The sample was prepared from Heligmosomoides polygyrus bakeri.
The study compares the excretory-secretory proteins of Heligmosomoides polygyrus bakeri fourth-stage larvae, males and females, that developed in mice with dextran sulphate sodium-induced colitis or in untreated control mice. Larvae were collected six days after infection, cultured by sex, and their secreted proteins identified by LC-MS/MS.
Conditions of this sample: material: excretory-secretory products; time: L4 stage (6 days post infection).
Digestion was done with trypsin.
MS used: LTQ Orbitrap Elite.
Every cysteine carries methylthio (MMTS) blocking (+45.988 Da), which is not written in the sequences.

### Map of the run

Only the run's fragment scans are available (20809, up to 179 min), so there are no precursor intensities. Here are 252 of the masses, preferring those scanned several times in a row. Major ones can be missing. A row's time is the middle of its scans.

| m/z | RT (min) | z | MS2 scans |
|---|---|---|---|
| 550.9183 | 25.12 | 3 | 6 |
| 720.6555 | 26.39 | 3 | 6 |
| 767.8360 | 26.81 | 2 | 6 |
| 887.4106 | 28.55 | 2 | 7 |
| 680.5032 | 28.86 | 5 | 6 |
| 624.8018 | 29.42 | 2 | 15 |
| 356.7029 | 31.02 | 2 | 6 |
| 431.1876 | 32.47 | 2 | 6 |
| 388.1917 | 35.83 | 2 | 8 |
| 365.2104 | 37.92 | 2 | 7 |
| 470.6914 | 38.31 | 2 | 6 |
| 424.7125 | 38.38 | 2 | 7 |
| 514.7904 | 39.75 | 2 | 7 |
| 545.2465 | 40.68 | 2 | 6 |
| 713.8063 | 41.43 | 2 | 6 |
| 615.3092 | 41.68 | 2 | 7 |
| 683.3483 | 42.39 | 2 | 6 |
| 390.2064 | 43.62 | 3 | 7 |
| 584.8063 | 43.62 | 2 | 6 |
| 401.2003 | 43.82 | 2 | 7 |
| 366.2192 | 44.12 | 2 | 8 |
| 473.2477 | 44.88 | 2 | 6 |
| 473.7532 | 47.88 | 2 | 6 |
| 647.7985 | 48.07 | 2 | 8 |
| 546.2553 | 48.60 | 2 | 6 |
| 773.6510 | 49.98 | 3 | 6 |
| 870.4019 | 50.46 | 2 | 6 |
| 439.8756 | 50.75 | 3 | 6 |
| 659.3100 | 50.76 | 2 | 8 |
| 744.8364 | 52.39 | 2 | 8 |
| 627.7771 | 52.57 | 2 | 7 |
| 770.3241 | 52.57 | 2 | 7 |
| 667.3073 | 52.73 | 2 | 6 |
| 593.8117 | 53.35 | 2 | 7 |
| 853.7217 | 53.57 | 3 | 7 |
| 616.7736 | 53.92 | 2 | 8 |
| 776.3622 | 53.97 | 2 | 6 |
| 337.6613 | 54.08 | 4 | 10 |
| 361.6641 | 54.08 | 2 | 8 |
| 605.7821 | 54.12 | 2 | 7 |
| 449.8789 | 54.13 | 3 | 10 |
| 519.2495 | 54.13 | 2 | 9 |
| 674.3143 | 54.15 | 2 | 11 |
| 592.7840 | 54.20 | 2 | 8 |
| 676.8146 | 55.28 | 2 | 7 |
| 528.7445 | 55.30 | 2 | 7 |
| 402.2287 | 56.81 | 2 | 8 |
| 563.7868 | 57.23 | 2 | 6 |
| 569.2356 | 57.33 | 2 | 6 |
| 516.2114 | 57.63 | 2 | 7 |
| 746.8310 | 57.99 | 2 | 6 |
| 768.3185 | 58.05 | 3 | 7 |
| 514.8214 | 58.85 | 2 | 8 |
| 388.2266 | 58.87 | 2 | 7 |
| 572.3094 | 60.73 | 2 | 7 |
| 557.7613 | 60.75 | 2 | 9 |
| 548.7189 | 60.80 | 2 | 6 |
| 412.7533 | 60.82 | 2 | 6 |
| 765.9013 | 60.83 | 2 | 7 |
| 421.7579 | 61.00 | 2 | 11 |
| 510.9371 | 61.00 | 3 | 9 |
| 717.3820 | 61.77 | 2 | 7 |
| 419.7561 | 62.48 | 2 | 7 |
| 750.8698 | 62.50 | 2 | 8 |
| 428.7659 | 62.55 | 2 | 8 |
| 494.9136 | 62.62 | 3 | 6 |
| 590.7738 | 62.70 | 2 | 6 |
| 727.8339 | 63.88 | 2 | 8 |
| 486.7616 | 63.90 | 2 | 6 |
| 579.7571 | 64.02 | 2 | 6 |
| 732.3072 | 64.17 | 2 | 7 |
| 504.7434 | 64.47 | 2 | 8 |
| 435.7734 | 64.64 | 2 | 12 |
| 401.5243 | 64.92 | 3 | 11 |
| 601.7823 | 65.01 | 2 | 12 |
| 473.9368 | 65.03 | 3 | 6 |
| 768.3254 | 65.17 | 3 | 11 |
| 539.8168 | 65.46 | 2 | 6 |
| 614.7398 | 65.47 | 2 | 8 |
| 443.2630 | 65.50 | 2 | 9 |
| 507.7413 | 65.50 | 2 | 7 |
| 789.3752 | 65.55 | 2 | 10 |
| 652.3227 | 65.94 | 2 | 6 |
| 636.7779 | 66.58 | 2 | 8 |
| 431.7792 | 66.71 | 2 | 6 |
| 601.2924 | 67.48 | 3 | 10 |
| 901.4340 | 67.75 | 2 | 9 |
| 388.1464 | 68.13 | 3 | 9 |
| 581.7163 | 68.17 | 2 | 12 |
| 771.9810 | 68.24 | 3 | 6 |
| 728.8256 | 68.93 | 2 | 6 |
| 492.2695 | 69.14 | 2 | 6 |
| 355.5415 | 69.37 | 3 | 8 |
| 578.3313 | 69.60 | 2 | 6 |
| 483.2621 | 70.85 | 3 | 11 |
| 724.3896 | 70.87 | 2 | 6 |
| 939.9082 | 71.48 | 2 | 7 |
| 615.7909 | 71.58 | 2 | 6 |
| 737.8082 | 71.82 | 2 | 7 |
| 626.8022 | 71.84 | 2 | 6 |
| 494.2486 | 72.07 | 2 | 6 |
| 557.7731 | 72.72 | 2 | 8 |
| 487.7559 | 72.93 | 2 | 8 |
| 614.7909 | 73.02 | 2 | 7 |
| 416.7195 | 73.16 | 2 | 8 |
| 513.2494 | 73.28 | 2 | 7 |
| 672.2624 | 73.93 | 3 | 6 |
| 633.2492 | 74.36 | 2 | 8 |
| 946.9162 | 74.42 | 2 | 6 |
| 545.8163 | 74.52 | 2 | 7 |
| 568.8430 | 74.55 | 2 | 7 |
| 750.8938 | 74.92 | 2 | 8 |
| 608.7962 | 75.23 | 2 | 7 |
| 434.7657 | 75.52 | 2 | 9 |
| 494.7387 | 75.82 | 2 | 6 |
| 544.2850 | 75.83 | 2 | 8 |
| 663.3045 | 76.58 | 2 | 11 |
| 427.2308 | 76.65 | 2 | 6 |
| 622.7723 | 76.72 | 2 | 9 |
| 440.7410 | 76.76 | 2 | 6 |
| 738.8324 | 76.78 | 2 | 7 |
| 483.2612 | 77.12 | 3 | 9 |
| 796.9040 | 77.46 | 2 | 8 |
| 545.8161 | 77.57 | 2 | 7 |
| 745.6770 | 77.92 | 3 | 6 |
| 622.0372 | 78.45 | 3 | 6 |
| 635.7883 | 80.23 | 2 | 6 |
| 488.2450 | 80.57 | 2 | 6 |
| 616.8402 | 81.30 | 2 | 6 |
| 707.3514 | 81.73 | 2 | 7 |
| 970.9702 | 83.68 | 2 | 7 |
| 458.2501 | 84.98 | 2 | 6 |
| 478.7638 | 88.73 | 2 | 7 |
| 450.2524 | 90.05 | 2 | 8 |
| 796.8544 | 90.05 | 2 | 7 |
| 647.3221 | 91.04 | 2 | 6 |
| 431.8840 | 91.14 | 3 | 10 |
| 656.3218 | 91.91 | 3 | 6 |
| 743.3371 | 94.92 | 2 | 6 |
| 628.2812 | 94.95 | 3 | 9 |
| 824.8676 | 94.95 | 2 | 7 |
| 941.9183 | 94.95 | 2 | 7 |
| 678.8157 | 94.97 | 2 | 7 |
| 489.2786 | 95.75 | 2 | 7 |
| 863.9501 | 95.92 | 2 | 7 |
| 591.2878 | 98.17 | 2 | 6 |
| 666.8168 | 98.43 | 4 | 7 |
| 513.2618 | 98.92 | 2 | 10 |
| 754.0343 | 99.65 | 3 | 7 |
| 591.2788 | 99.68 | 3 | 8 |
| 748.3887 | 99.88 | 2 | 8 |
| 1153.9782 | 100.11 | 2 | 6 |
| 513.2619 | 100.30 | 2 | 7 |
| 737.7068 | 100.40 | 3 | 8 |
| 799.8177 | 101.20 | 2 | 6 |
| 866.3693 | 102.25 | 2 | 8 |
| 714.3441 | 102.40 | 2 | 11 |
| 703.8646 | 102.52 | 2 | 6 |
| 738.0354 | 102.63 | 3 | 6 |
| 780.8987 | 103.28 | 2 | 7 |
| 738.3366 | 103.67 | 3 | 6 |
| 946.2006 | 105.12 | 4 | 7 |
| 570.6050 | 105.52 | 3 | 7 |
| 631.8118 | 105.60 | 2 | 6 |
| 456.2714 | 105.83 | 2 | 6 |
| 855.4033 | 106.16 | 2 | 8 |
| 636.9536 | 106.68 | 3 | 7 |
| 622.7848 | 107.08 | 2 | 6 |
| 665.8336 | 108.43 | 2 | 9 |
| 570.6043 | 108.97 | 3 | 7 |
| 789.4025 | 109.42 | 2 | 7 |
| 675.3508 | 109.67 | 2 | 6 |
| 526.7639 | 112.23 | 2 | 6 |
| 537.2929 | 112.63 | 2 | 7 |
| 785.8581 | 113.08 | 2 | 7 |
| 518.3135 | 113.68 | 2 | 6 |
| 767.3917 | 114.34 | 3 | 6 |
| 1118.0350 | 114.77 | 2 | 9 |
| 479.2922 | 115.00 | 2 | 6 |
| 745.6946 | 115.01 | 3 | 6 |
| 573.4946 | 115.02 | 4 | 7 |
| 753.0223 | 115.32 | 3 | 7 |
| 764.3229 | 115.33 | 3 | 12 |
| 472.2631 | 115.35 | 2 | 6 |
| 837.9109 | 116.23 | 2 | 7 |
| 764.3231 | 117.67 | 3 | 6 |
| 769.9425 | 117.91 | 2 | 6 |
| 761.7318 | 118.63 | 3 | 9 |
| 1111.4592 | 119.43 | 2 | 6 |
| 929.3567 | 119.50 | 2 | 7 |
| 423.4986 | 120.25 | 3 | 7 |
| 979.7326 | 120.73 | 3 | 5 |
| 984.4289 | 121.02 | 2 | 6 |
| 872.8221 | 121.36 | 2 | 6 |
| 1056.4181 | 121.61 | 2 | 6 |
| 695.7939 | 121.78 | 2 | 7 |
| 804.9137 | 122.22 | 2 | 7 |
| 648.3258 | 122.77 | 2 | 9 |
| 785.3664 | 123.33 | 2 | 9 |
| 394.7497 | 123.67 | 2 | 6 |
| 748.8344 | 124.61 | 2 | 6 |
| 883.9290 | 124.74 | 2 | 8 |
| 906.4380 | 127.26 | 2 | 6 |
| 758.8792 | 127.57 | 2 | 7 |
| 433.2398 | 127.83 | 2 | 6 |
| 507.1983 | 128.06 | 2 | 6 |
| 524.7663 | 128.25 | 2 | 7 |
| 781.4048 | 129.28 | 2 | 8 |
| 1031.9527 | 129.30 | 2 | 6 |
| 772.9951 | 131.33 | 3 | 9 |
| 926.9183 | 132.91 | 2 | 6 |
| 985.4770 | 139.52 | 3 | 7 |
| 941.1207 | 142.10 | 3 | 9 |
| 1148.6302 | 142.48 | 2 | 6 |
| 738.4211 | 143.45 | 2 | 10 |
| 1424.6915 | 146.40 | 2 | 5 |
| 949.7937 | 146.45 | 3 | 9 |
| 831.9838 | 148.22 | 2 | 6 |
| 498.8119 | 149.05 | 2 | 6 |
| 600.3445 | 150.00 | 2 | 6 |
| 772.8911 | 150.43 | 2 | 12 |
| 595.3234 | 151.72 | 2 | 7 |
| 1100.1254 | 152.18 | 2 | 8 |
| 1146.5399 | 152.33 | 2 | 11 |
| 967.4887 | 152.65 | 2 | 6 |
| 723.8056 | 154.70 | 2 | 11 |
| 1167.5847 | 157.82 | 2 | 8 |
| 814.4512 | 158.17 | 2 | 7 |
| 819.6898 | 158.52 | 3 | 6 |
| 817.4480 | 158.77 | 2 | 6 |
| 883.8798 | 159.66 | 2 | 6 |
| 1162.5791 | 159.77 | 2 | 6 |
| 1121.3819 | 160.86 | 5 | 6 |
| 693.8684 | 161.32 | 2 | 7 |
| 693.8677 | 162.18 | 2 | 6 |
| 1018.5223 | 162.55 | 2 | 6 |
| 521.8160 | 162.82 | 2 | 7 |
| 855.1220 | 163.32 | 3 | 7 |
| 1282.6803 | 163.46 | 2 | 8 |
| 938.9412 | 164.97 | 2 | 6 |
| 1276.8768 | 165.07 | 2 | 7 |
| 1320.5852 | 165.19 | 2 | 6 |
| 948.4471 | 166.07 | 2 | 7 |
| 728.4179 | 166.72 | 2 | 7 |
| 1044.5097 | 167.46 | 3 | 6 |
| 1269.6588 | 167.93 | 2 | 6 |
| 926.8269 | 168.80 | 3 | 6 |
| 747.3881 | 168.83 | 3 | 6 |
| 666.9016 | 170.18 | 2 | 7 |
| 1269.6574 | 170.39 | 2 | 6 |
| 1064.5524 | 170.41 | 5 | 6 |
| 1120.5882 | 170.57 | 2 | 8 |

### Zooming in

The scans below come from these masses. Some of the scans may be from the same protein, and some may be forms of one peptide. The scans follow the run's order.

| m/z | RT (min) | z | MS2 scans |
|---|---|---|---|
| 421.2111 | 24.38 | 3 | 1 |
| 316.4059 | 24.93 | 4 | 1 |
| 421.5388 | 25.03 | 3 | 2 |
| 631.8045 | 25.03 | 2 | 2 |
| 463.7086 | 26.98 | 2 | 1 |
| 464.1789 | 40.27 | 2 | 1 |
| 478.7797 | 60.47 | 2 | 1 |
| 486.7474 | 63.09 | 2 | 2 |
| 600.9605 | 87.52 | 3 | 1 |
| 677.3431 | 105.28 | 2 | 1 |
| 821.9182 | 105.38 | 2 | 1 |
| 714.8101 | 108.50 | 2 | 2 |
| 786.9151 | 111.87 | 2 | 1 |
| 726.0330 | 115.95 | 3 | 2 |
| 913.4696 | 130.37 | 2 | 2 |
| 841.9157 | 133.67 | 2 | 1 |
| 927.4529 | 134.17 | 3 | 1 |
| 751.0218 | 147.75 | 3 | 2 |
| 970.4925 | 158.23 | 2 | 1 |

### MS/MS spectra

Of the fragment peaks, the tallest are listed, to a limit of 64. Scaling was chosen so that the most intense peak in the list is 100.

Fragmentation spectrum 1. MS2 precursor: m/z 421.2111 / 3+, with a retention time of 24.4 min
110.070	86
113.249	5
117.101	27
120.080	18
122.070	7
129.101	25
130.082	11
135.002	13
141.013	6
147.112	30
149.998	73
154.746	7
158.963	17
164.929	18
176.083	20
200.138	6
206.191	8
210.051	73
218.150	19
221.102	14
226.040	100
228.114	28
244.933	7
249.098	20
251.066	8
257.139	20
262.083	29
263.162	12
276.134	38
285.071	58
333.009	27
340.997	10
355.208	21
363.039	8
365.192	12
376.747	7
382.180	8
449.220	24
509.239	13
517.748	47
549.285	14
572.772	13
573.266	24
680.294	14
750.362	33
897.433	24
Peptide candidates:
- VQHFSNGHHAK (confidence 99%)
Assignments: imm H (110.07), y(9)²⁺ (517.75), y(7) (750.36), y(1) (147.11), y(1)-H2O (129.10), y(8) (897.43), y(10)-NH3²⁺ (573.27), y(8)²⁺ (449.22), y(3) (355.21), y(2) (218.15), imm F (120.08), y(5) (549.29), y(9)-NH3²⁺ (509.24), y(10)-H2O²⁺ (572.77), b(3) (365.19), a(2) (200.14)

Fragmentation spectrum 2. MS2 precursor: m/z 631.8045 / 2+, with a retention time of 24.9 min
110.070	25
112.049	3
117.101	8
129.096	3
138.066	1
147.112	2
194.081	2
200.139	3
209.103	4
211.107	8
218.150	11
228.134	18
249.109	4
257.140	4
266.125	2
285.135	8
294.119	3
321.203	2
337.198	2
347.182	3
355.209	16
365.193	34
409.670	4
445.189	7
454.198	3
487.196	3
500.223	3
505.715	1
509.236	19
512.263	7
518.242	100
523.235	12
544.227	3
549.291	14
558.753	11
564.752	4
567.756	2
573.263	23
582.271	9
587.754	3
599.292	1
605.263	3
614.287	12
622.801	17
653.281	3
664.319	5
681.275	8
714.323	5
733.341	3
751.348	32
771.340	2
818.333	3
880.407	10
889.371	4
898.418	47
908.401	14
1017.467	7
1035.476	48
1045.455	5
Against scan 1, the neutral mass is about 0.98 Da heavier. The peaks in common include scan 1's b(3), y(1), y(2), y(3) and y(5). Shifted by that mass, divided by the ion's charge: that scan's y(7) to 751.35, y(8) to 898.42, y(9)²⁺ to 518.24.
Peptide candidates:
- VQHFSN[+0.9840]GHHAK (confidence 99%)
Assignments: y(9)²⁺ (518.24), y(9) (1035.48), y(8) (898.42), b(3) (365.19), y(7) (751.35), imm H (110.07), y(10)-H2O²⁺ (573.26), y(9)-H2O²⁺ (509.24), b(2) (228.13), p-H2O²⁺ (622.80), y(3) (355.21), y(5) (549.29), b(8) (908.40), b(9)²⁺ (523.24), b(10)²⁺ (558.75), y(2) (218.15), y(8)-H2O (880.41), y(10)²⁺ (582.27), b(2)-NH3 (211.11), internal-HF (285.14), b(4) (512.26), y(9)-H2O (1017.47), b(6) (714.32), b(9) (1045.46), y(6) (664.32), internal-HA (209.10), internal-HF-CO (257.14), b(3)-H2O (347.18), y(7)-H2O (733.34), a(2) (200.14), internal-QHFS (500.22), internal-HFSN[+0.9840] (487.20), a(3) (337.20), b(7) (771.34), internal-QH (266.13), y(1) (147.11), b(5) (599.29)

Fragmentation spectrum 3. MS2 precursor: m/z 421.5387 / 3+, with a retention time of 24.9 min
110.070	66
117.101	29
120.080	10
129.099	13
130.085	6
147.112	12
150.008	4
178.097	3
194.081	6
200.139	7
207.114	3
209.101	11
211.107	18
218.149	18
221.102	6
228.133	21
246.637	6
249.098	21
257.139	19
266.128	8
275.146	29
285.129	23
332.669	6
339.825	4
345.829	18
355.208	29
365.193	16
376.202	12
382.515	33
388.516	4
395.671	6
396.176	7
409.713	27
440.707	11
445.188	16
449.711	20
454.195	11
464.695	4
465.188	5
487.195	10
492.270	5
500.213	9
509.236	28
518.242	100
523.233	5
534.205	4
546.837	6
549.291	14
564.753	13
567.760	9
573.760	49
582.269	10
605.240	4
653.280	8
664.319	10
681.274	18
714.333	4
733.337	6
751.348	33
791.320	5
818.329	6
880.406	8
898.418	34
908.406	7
The same neutral mass as scan 2, in a different charge state and at about the same time. Shared peaks include scan 2's y(2), y(3), y(5), y(6), y(7), y(8), y(9)²⁺ and y(10)²⁺.
Peptide candidates:
- VQHFSN[+0.9840]GHHAK (confidence 99%)
Assignments: y(9)²⁺ (518.24), imm H (110.07), y(10)-NH3²⁺ (573.76), y(8) (898.42), y(7) (751.35), y(3) (355.21), y(5)²⁺ (275.15), y(9)-H2O²⁺ (509.24), b(2) (228.13), y(8)²⁺ (449.71), y(9)³⁺ (345.83), b(2)-NH3 (211.11), y(2) (218.15), b(3) (365.19), y(5) (549.29), y(1) (147.11), internal-HA (209.10), y(8)-H2O²⁺ (440.71), imm F (120.08), internal-HFSN[+0.9840] (487.20), y(10)²⁺ (582.27), y(6) (664.32), y(8)-H2O (880.41), b(8) (908.41), a(2) (200.14), y(4)²⁺ (246.64), y(7)-H2O (733.34), y(1)-NH3 (130.09), b(9)²⁺ (523.23), y(4) (492.27), y(10)³⁺ (388.52)

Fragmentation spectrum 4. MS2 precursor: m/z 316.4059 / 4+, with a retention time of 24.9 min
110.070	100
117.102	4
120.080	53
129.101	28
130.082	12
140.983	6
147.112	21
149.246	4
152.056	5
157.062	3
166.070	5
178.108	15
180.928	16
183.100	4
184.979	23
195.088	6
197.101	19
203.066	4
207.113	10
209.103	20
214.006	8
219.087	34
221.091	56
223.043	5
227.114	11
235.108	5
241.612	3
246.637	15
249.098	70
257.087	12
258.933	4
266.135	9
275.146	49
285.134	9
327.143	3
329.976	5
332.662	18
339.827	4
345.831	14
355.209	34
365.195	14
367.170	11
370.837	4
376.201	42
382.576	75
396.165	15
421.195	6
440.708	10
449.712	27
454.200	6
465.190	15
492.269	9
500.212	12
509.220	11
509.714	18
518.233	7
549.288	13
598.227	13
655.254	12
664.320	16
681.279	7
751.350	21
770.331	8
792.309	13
The same neutral mass as scan 2, in a different charge state and at about the same time. Recurring here: scan 2's b(3), y(1), y(3), y(5), y(6) and y(7).
Peptide candidates:
- VQHFSN[+0.9840]GHHAK (confidence 99%)
Assignments: imm H (110.07), imm F (120.08), y(5)²⁺ (275.15), y(3) (355.21), y(1)-H2O (129.10), y(8)²⁺ (449.71), y(7) (751.35), y(1) (147.11), internal-HA (209.10), y(6)²⁺ (332.66), y(6) (664.32), y(3)²⁺ (178.11), y(4)²⁺ (246.64), b(3) (365.20), y(9)³⁺ (345.83), y(5) (549.29), y(7)-H2O²⁺ (367.17), internal-FS-CO (207.11), y(8)-H2O²⁺ (440.71), y(4) (492.27), internal-HF (285.13), internal-GH (195.09), internal-FS (235.11), internal-SN[+0.9840] (203.07), b(3)²⁺ (183.10)

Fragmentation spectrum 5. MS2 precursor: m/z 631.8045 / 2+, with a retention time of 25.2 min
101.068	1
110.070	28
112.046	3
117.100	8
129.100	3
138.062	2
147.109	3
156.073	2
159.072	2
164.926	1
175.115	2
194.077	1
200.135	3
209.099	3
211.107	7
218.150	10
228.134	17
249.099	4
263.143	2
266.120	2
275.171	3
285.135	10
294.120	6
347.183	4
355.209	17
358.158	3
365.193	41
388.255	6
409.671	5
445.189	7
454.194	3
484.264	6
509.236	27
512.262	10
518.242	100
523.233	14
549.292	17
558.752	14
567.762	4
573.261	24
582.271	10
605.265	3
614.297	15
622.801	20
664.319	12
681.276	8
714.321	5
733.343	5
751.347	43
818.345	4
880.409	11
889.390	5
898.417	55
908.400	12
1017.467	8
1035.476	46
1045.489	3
Same precursor as scan 2 and at about the same time. Recurring here: that scan's y(3), y(5), y(6), y(7), y(8), y(9), y(9)²⁺ and y(10)²⁺.
Peptide candidates:
- VQHFSN[+0.9840]GHHAK (confidence 99%)
Assignments: y(9)²⁺ (518.24), y(8) (898.42), y(9) (1035.48), y(7) (751.35), b(3) (365.19), imm H (110.07), y(9)-H2O²⁺ (509.24), y(10)-H2O²⁺ (573.26), p-H2O²⁺ (622.80), y(3) (355.21), b(2) (228.13), y(5) (549.29), b(9)²⁺ (523.23), b(10)²⁺ (558.75), b(8) (908.40), y(6) (664.32), y(8)-H2O (880.41), internal-HF (285.14), y(10)²⁺ (582.27), y(2) (218.15), b(4) (512.26), y(9)-H2O (1017.47), b(2)-NH3 (211.11), a(4) (484.26), y(7)-H2O (733.34), b(6) (714.32), b(3)-H2O (347.18)

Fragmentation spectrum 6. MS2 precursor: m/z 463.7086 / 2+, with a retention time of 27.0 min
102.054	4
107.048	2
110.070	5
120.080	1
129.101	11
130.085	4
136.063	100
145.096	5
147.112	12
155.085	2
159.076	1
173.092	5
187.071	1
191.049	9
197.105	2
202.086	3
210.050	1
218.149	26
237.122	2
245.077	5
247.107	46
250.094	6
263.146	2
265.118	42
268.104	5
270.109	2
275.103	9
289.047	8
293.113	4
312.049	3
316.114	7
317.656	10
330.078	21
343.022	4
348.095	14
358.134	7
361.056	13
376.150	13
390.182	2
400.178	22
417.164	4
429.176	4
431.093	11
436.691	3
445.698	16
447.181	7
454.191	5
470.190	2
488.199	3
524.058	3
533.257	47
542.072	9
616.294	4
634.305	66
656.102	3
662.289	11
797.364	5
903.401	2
Peptide candidates:
- EYTADEAK (confidence 85%)
Assignments: y(6) (634.31), y(5) (533.26), a(2) (265.12), y(2) (218.15), b(3)-H2O (376.15), y(1) (147.11), y(1)-H2O (129.10), y(6)²⁺ (317.66), b(2)-H2O (275.10), internal-ADE (316.11), y(7) (797.36), internal-TADE (417.16), y(1)-NH3 (130.09), a(1) (102.05), y(6)-H2O (616.29), b(2) (293.11), y(7)-H2O²⁺ (390.18)

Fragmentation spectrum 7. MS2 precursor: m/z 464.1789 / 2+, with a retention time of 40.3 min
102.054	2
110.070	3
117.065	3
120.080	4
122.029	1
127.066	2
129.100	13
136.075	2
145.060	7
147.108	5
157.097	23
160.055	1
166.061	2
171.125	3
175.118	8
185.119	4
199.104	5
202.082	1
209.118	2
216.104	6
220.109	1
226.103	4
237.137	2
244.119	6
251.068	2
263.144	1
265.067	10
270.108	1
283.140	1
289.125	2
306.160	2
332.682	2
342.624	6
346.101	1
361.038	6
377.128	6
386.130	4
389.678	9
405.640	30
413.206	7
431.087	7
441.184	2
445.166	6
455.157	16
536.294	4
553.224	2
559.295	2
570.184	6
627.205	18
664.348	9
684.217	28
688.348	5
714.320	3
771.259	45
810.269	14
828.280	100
Peptide candidates:
- VGSGGDCMR (confidence 99%)
Assignments: y(8) (828.28), y(7) (771.26), y(8)-H2O²⁺ (405.64), b(2) (157.10), y(5) (627.21), y(3) (455.16), y(8)-H2O (810.27), a(2) (129.10), y(1) (175.12), internal-GS (145.06), y(7)-H2O²⁺ (377.13), y(4) (570.18), y(7)²⁺ (386.13), internal-GS-CO (117.07), y(2) (306.16), internal-GSG (202.08), b(4)-H2O (283.14)

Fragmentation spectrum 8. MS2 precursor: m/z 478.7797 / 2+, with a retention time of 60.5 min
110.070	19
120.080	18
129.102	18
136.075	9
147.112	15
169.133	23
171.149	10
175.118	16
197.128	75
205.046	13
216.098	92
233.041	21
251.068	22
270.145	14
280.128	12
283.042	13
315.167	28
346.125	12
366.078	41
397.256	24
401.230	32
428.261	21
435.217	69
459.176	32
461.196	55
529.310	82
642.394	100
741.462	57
Peptide candidates:
- TNVLTVGPR (confidence 90%)
Assignments: y(6) (642.39), b(2) (216.10), y(5) (529.31), y(7) (741.46), b(3) (315.17), y(4) (428.26), y(1) (175.12)

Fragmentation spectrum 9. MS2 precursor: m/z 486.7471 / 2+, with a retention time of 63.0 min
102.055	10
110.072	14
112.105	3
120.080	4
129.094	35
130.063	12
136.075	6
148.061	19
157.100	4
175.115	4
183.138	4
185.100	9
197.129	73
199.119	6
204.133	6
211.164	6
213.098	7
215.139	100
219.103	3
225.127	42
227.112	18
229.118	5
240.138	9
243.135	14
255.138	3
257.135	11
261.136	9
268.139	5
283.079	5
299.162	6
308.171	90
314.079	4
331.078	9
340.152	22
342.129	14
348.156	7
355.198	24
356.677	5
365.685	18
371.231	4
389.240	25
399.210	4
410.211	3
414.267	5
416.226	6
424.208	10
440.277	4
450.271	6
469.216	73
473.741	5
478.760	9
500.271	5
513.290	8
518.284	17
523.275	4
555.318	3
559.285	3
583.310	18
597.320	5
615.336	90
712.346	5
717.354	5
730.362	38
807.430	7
Peptide candidates:
- EIDPEKLE (confidence 99%)
Assignments: a(2) (215.14), y(5)²⁺ (308.17), y(5) (615.34), y(6) (730.36), y(3) (389.24), internal-PEK (355.20), b(3)-H2O (340.15), y(1) (148.06), y(6)²⁺ (365.69), y(4) (518.28), b(2) (243.14), internal-DPE (342.13), a(1) (102.06), b(7)-H2O (807.43), y(5)-H2O²⁺ (299.16), b(6)²⁺ (356.68), b(6) (712.35), internal-ID (229.12), y(4)-H2O (500.27), y(5)-H2O (597.32), y(3)-H2O (371.23)

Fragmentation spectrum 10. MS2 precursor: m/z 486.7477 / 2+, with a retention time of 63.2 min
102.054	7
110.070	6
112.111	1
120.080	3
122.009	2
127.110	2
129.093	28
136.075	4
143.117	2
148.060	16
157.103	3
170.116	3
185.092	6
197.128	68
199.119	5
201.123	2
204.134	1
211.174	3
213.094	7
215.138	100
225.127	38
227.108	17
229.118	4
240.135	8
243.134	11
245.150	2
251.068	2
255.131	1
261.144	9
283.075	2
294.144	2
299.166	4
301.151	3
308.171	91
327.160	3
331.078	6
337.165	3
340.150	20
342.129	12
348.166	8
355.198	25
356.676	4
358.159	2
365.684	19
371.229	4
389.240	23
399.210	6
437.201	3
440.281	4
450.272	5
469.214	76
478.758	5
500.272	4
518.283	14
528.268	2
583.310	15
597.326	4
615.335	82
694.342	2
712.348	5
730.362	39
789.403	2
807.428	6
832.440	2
The same precursor as scan 9 and at about the same time. The peaks in common include scan 9's b(6)²⁺, y(1), y(3), y(4), y(5), y(5)²⁺, y(6) and y(6)²⁺.
Peptide candidates:
- EIDPEKLE (confidence 99%)
Assignments: a(2) (215.14), y(5)²⁺ (308.17), y(5) (615.34), y(6) (730.36), internal-PEK (355.20), y(3) (389.24), b(3)-H2O (340.15), y(6)²⁺ (365.68), y(1) (148.06), y(4) (518.28), internal-DPE (342.13), b(2) (243.13), y(2) (261.14), b(6)-NH3²⁺ (348.17), a(1) (102.05), b(7)-H2O (807.43), b(6) (712.35), y(4)-H2O (500.27), y(5)-H2O (597.33), internal-ID (229.12), y(5)-H2O²⁺ (299.17), y(3)-H2O (371.23), b(6)²⁺ (356.68), b(4)-H2O (437.20), b(3) (358.16), b(6)-H2O (694.34), internal-ID-CO (201.12)

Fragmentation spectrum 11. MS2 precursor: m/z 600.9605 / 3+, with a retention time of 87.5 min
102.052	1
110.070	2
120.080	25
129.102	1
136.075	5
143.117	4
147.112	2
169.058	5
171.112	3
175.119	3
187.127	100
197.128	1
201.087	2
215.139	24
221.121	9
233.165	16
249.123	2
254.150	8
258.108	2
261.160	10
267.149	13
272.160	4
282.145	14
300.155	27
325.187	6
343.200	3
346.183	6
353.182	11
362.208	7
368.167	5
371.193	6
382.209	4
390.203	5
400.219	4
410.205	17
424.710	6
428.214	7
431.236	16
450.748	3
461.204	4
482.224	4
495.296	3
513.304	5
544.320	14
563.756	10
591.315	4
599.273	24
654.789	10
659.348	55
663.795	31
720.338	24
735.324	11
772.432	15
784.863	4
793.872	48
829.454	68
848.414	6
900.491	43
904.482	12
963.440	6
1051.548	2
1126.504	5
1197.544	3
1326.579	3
Peptide candidates:
- TIFLEAYDIHHDNGR (confidence 99%)
Assignments: y(13)²⁺ (793.87), y(11)²⁺ (663.80), imm F (120.08), b(2) (215.14), y(10)²⁺ (599.27), y(12)²⁺ (720.34), y(6) (735.32), y(11)-H2O²⁺ (654.79), y(9)²⁺ (563.76), b(3) (362.21), y(3) (346.18), y(7)²⁺ (424.71), y(8) (963.44), y(7) (848.41), imm Y (136.08), y(9) (1126.50), y(6)²⁺ (368.17), internal-FLE (390.20), y(8)²⁺ (482.22), y(13)-H2O²⁺ (784.86), y(10) (1197.54), y(11) (1326.58), y(1) (175.12), imm H (110.07), b(2)-H2O (197.13)

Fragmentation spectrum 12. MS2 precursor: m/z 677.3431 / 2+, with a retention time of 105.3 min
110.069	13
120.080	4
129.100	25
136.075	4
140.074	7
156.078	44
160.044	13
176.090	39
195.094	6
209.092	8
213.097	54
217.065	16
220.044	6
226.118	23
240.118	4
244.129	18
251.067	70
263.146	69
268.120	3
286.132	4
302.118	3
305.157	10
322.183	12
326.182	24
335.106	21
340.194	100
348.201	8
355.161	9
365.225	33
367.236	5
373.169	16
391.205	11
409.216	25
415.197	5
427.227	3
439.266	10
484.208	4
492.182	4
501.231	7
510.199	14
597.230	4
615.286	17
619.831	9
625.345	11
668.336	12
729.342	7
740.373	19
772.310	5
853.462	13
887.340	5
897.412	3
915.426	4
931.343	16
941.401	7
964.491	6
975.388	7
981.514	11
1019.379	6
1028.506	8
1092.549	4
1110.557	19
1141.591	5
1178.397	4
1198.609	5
Peptide candidates:
- DKEQIDWLLGH (confidence 99%)
Assignments: y(2) (213.10), y(1) (156.08), y(3) (326.18), b(2)-H2O (226.12), y(9) (1110.56), y(6) (740.37), b(2) (244.13), b(3) (373.17), imm H (110.07), y(7) (853.46), p-H2O²⁺ (668.34), y(5) (625.35), y(8) (981.51), y(4) (439.27), b(3)-H2O (355.16), y(10)²⁺ (619.83), b(8) (1028.51), b(4) (501.23), b(6) (729.34), y(8)-NH3 (964.49), b(9) (1141.59), b(10) (1198.61), internal-IDW (415.20), b(7) (915.43), b(4)-NH3 (484.21), y(9)-H2O (1092.55), y(7)²⁺ (427.23), b(7)-H2O (897.41)

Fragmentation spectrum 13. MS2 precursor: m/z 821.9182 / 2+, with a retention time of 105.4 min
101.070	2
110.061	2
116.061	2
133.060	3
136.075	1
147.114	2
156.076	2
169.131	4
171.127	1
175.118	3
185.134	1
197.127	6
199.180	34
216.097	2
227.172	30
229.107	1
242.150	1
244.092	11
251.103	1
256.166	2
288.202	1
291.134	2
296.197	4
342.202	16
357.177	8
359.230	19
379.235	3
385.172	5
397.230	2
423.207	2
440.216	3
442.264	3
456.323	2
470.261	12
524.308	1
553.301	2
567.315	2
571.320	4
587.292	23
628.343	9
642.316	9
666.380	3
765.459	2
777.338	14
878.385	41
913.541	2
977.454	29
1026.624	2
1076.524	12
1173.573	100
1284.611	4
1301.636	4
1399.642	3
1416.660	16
Peptide candidates:
- LIDQPVVTCGPDAIR (confidence 99%)
Assignments: y(11) (1173.57), y(8) (878.39), a(2) (199.18), b(2) (227.17), y(9) (977.45), y(11)²⁺ (587.29), y(13) (1416.66), b(3) (342.20), y(7) (777.34), b(4) (470.26), y(10) (1076.52), internal-DQ (244.09), y(6) (628.34), y(12)-H2O²⁺ (642.32), internal-IDQ (357.18), internal-PV (197.13), internal-PVV (296.20), y(5) (571.32), y(12) (1301.64), y(13)-NH3 (1399.64), b(6) (666.38), internal-DQPV (440.22), y(1) (175.12), a(4) (442.26), b(5) (567.32), imm Q (101.07), internal-DQ-CO (216.10), y(2) (288.20)

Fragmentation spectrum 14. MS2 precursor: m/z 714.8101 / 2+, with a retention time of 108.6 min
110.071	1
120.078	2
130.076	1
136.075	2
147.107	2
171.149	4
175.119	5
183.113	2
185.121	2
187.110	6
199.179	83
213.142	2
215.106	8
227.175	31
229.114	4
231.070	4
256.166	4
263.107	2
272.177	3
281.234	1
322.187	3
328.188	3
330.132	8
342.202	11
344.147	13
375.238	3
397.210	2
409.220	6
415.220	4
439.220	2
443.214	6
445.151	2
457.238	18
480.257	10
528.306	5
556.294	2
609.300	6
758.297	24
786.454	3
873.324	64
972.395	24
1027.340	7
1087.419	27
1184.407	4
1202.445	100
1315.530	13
Peptide candidates:
- LLDDVDCEASFR (confidence 99%)
Assignments: y(10) (1202.45), a(2) (199.18), y(7) (873.32), b(2) (227.18), y(9) (1087.42), y(8) (972.40), y(6) (758.30), internal-LDD (344.15), y(11) (1315.53), b(3) (342.20), y(4) (480.26), internal-DDV (330.13), internal-LDDV (443.21), y(5) (609.30), y(3) (409.22), a(5) (528.31), y(1) (175.12), y(2) (322.19), b(5) (556.29), b(4)-H2O (439.22)

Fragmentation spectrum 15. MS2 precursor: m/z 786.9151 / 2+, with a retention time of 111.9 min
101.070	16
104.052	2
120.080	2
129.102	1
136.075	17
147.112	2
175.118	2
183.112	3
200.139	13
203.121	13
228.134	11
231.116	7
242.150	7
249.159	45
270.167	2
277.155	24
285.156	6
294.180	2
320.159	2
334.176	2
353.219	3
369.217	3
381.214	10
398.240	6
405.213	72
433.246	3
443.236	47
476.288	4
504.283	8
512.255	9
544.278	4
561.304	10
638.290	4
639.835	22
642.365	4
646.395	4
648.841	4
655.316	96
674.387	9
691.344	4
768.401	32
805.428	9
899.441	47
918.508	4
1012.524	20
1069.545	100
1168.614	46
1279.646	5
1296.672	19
Peptide candidates:
- YIQVGLMIPDGPNR (confidence 99%)
Assignments: y(10) (1069.55), y(6) (655.32), b(3) (405.21), y(8) (899.44), y(4) (443.24), y(11) (1168.61), a(2) (249.16), y(7) (768.40), b(2) (277.16), y(12)-H2O²⁺ (639.84), y(9) (1012.52), y(12) (1296.67), imm Y (136.08), imm Q (101.07), internal-QV-CO (200.14), internal-QV (228.13), b(5) (561.30), b(7) (805.43), b(6) (674.39), b(4) (504.28), internal-IQ (242.15), internal-IQVG (398.24), internal-QVG (285.16), y(12)-NH3 (1279.65), y(12)²⁺ (648.84), b(8) (918.51), a(4) (476.29), y(6)-NH3 (638.29), a(6) (646.40), b(5)-NH3 (544.28), y(1) (175.12), imm M (104.05)

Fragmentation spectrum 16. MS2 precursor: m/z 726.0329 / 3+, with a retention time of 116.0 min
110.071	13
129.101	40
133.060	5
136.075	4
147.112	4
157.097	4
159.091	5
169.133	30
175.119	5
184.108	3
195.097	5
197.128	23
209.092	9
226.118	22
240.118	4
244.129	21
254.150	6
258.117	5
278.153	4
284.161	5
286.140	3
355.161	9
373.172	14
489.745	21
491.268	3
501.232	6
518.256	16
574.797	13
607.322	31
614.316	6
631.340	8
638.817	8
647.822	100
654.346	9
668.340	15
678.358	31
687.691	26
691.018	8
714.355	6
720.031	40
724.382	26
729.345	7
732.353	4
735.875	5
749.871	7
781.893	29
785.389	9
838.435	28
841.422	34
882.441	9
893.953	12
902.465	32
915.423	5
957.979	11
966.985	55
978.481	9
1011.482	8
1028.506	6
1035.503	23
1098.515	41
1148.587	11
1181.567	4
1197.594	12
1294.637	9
Compared with scan 12, this peptide measures about 822.41 Da heavier. Shared peaks include that scan's b(2), b(3), b(4), b(6), b(7) and b(8). Shifted by that mass, divided by the ion's charge: that scan's y(1) to 978.48 (y(8) here), y(2) to 1035.50 (y(9) here), y(3) to 1148.59 (y(10) here), y(7)²⁺ to 838.44 (y(14)²⁺ here).
Peptide candidates:
- DKEQIDWLLGHYAPTYAR (confidence 99%)
Assignments: y(16)²⁺ (966.99), p-H2O³⁺ (720.03), y(7) (841.42), y(15)²⁺ (902.47), y(5) (607.32), y(6) (678.36), y(13)²⁺ (781.89), y(14)²⁺ (838.44), y(12)²⁺ (724.38), y(17)³⁺ (687.69), y(9) (1035.50), b(2)-H2O (226.12), y(8)²⁺ (489.75), b(2) (244.13), y(9)²⁺ (518.26), b(11)²⁺ (668.34), b(3) (373.17), y(10)²⁺ (574.80), imm H (110.07), y(15)-NH3²⁺ (893.95), y(10) (1148.59), y(16)-H2O²⁺ (957.98), b(3)-H2O (355.16), b(13)²⁺ (785.39), y(8) (978.48), y(11)²⁺ (631.34), b(8)-NH3 (1011.48), b(6) (729.35), b(12)²⁺ (749.87), b(8) (1028.51), b(4) (501.23), b(5) (614.32), b(7) (915.42), imm W (159.09), y(1) (175.12), imm Y (136.08)

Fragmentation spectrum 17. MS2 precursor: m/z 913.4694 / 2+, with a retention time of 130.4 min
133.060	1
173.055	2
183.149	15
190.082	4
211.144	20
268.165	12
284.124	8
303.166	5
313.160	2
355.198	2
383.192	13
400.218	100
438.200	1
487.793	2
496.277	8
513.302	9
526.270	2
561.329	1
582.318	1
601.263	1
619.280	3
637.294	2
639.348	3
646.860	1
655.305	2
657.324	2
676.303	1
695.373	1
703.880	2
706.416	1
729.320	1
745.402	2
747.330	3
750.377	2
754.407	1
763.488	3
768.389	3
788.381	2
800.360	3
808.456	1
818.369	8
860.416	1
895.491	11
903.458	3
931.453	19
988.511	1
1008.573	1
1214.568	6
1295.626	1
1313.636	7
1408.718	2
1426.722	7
Peptide candidates:
- YEGPTAGAALPADVLPLGN (confidence 99%)
Assignments: y(4) (400.22), internal-LP (211.14), b(10) (931.45), internal-LP-CO (183.15), y(4)-NH3 (383.19), internal-PLG (268.17), y(9) (895.49), y(5) (513.30), internal-EGP (284.12), y(5)-NH3 (496.28), b(9) (818.37), b(15) (1426.72), b(14) (1313.64), b(13) (1214.57), y(3) (303.17), y(2) (190.08), b(8) (747.33), b(9)-H2O (800.36), a(10) (903.46), b(15)-H2O (1408.72), y(2)-NH3 (173.06), y(1) (133.06), b(14)-H2O (1295.63), y(10) (1008.57), b(6)-H2O (601.26), b(8)-H2O (729.32)

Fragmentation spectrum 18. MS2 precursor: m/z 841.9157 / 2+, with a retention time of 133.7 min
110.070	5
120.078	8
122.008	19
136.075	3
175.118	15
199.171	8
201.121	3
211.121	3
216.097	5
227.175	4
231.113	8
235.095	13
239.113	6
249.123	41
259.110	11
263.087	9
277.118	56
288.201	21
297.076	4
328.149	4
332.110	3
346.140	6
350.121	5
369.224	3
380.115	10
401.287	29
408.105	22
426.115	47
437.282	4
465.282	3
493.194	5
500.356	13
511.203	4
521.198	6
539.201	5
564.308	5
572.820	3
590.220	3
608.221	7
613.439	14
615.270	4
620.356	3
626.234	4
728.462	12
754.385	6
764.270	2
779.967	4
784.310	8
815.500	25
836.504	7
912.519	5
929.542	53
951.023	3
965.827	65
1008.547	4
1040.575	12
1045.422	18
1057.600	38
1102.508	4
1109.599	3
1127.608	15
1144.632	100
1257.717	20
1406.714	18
Peptide candidates:
- EFCLSQNSDLVILR (confidence 99%)
Assignments: y(10) (1144.63), b(2) (277.12), y(8) (929.54), b(3) (426.12), a(2) (249.12), y(9) (1057.60), y(3) (401.29), y(7) (815.50), b(3)-H2O (408.11), y(2) (288.20), y(11) (1257.72), y(12) (1406.71), y(10)-NH3 (1127.61), y(1) (175.12), y(5) (613.44), internal-CL-CO (235.10), y(4) (500.36), y(9)-NH3 (1040.58), y(6) (728.46), b(2)-H2O (259.11), internal-CL (263.09), imm F (120.08), b(5)-H2O (608.22), internal-SQ (216.10), internal-CLS (350.12), b(4) (539.20), y(8)-NH3 (912.52), y(10)-NH3²⁺ (564.31), internal-IL (227.18), a(4) (511.20), b(5) (626.23), internal-LS (201.12), y(10)²⁺ (572.82), internal-CLS-H2O (332.11), y(11)-H2O²⁺ (620.36)

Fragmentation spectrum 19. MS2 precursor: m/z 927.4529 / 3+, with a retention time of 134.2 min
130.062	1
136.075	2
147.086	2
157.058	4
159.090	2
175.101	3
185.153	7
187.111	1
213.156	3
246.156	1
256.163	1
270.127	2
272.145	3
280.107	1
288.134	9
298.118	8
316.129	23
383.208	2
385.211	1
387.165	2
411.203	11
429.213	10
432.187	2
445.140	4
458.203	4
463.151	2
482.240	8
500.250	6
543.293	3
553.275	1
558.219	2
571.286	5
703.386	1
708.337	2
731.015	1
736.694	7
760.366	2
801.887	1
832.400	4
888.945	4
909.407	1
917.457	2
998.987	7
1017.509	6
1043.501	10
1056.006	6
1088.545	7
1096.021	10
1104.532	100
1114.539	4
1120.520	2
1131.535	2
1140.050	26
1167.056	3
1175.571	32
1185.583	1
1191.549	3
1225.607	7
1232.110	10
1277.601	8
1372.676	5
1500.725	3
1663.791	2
Peptide candidates:
- EWIAAPNGYLYQFHAGEQSWLAAR via the M+2 peak (confidence 99%)
Assignments: y(19)²⁺ (1104.53), y(21)²⁺ (1175.57), y(20)²⁺ (1140.05), b(2) (316.13), b(3)-H2O (411.20), y(19)-NH3²⁺ (1096.02), y(22)²⁺ (1232.11), b(3) (429.21), a(2) (288.13), b(2)-H2O (298.12), b(4)-H2O (482.24), y(17)²⁺ (998.99), y(11) (1225.61), y(10) (1088.55), y(9) (1017.51), b(4) (500.25), y(18)²⁺ (1056.01), y(12) (1372.68), b(5) (571.29), y(15)²⁺ (888.95), y(14)²⁺ (832.40), a(5) (543.29), y(13) (1500.73), y(21)-NH3²⁺ (1167.06), imm W (159.09), y(14) (1663.79), y(20)-NH3²⁺ (1131.54), imm Y (136.08), internal-PNGY (432.19), internal-PNGYLY (708.34), b(5)-H2O (553.28), internal-IAA (256.16), y(6) (703.39), y(2) (246.16)

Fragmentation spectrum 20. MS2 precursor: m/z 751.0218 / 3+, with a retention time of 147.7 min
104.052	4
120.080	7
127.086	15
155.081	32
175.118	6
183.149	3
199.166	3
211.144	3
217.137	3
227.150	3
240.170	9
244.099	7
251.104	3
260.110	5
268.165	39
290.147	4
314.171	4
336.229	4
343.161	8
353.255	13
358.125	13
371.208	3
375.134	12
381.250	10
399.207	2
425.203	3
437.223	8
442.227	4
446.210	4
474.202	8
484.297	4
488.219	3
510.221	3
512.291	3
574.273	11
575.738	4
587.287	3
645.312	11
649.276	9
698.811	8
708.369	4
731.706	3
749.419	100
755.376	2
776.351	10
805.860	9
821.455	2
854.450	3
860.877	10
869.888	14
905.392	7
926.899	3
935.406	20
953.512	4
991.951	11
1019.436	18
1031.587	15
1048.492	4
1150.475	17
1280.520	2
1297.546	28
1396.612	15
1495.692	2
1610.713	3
Peptide candidates:
- GPLLMQDVVFMNEMAHFDR via the M+1 peak (confidence 99%)
Assignments: b(3) (268.17), b(2) (155.08), y(10) (1297.55), y(15)²⁺ (935.41), y(8) (1019.44), y(9) (1150.48), a(2) (127.09), y(11) (1396.61), y(14)²⁺ (869.89), a(4) (353.26), internal-MQD (375.13), y(4) (574.27), y(16)²⁺ (991.95), y(5) (645.31), y(14)-H2O²⁺ (860.88), y(6) (776.35), b(4) (381.25), y(13)²⁺ (805.86), y(10)²⁺ (649.28), a(3) (240.17), internal-MQDV (474.20), y(11)²⁺ (698.81), internal-QDV (343.16), imm F (120.08), y(7) (905.39), y(1) (175.12), y(17)²⁺ (1048.49), imm M (104.05), a(5) (484.30), internal-DVV (314.17), y(9)²⁺ (575.74), internal-QDVV (442.23), y(2) (290.15), b(9) (953.51), internal-PL-CO (183.15), internal-PL (211.14), b(5) (512.29), y(15)-NH3²⁺ (926.90), y(8)²⁺ (510.22), internal-LMQD (488.22), y(13) (1610.71), b(8) (854.45), y(10)-NH3 (1280.52), y(12) (1495.69), b(7) (755.38)

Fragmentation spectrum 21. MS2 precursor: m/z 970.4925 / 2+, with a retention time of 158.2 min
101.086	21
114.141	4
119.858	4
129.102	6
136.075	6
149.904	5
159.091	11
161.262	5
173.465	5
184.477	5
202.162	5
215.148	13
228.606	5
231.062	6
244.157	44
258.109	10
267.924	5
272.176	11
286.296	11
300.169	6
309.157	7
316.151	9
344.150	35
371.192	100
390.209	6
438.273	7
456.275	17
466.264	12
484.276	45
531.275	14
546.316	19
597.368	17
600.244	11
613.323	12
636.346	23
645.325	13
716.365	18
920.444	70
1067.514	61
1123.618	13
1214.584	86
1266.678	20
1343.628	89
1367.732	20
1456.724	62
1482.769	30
Peptide candidates:
- LEQLLEFFGFANGETPK (confidence 99%)
Assignments: b(3) (371.19), y(12) (1343.63), y(11) (1214.58), y(9) (920.44), y(13) (1456.72), y(10) (1067.51), b(4) (484.28), y(7) (716.37), b(5) (597.37), y(5) (531.28), y(6) (645.33), b(4)-H2O (466.26), internal-EQ (258.11), y(1)-H2O (129.10)

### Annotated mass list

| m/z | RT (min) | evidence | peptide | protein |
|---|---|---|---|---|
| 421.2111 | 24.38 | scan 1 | VQHFSNGHHAK | C-type lectin domain-containing protein (A0A3P7ZD72) |
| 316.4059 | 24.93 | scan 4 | VQHFSN[+0.9840]GHHAK | C-type lectin domain-containing protein (A0A3P7ZD72) |
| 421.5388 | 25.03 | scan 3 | VQHFSN[+0.9840]GHHAK | C-type lectin domain-containing protein (A0A3P7ZD72) |
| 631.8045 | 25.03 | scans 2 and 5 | VQHFSN[+0.9840]GHHAK | C-type lectin domain-containing protein (A0A3P7ZD72) |
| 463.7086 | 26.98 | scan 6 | EYTADEAK | C-type lectin domain-containing protein (A0A3P7ZD72) |
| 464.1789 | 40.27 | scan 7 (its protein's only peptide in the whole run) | VGSGGDCMR | Uncharacterized protein (A0A3P8C3A0) (rests on one peptide) |
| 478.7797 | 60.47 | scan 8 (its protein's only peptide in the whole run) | TNVLTVGPR | Catalase (A0A3P8CQM1) (rests on one peptide) |
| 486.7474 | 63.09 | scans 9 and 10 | EIDPEKLE | C-type lectin domain-containing protein (A0A3P7ZD72) |
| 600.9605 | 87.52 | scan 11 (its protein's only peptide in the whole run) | TIFLEAYDIHHDNGR | AP_endonuc_2 domain-containing protein (A0A183GUM5) (rests on one peptide) |
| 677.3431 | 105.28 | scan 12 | DKEQIDWLLGH | C-type lectin domain-containing protein (A0A3P7ZD72) |
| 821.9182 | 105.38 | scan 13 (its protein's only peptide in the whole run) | LIDQPVVTCGPDAIR | ZP domain-containing protein (A0A8L8K972) (rests on one peptide) |
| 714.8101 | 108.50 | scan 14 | LLDDVDCEASFR | C-type lectin domain-containing protein (A0A3P7ZD72) |
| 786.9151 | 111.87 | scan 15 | YIQVGLMIPDGPNR | C-type lectin domain-containing protein (A0A3P7ZD72) |
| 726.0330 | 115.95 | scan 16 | DKEQIDWLLGHYAPTYAR | C-type lectin domain-containing protein (A0A3P7ZD72) |
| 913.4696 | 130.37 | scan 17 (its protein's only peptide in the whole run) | YEGPTAGAALPADVLPLGN | Venom allergen/ancylostoma secreted protein-like 1 isoform 1 (G4XWW3) (rests on one peptide) |
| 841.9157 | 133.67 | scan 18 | EFCLSQNSDLVILR | C-type lectin domain-containing protein (A0A3P7ZD72) |
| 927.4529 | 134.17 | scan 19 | EWIAAPNGYLYQFHAGEQSWLAAR via the M+2 peak | C-type lectin domain-containing protein (A0A3P7ZD72) |
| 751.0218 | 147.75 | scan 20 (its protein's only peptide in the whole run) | GPLLMQDVVFMNEMAHFDR via the M+1 peak | Catalase (A0A3P8CQM1) (rests on one peptide) |
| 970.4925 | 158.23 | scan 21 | LEQLLEFFGFANGETPK | C-type lectin domain-containing protein (A0A3P7ZD72) |

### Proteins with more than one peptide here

- Scans 1, 2, 3, 4, 5, 6, 9, 10, 12, 14, 15, 16, 18, 19 and 21: 10 peptides of C-type lectin domain-containing protein (HPBE_LOCUS14505, A0A3P7ZD72). These scans cover residues 114-180, 185-198, 240-251, 281-297, 520-527 and 812-819 of its 1166 residues.
- Scans 8 and 20: 2 peptides of Catalase (HPBE_LOCUS21153, A0A3P8CQM1). These scans cover residues 22-49 of its 501 residues.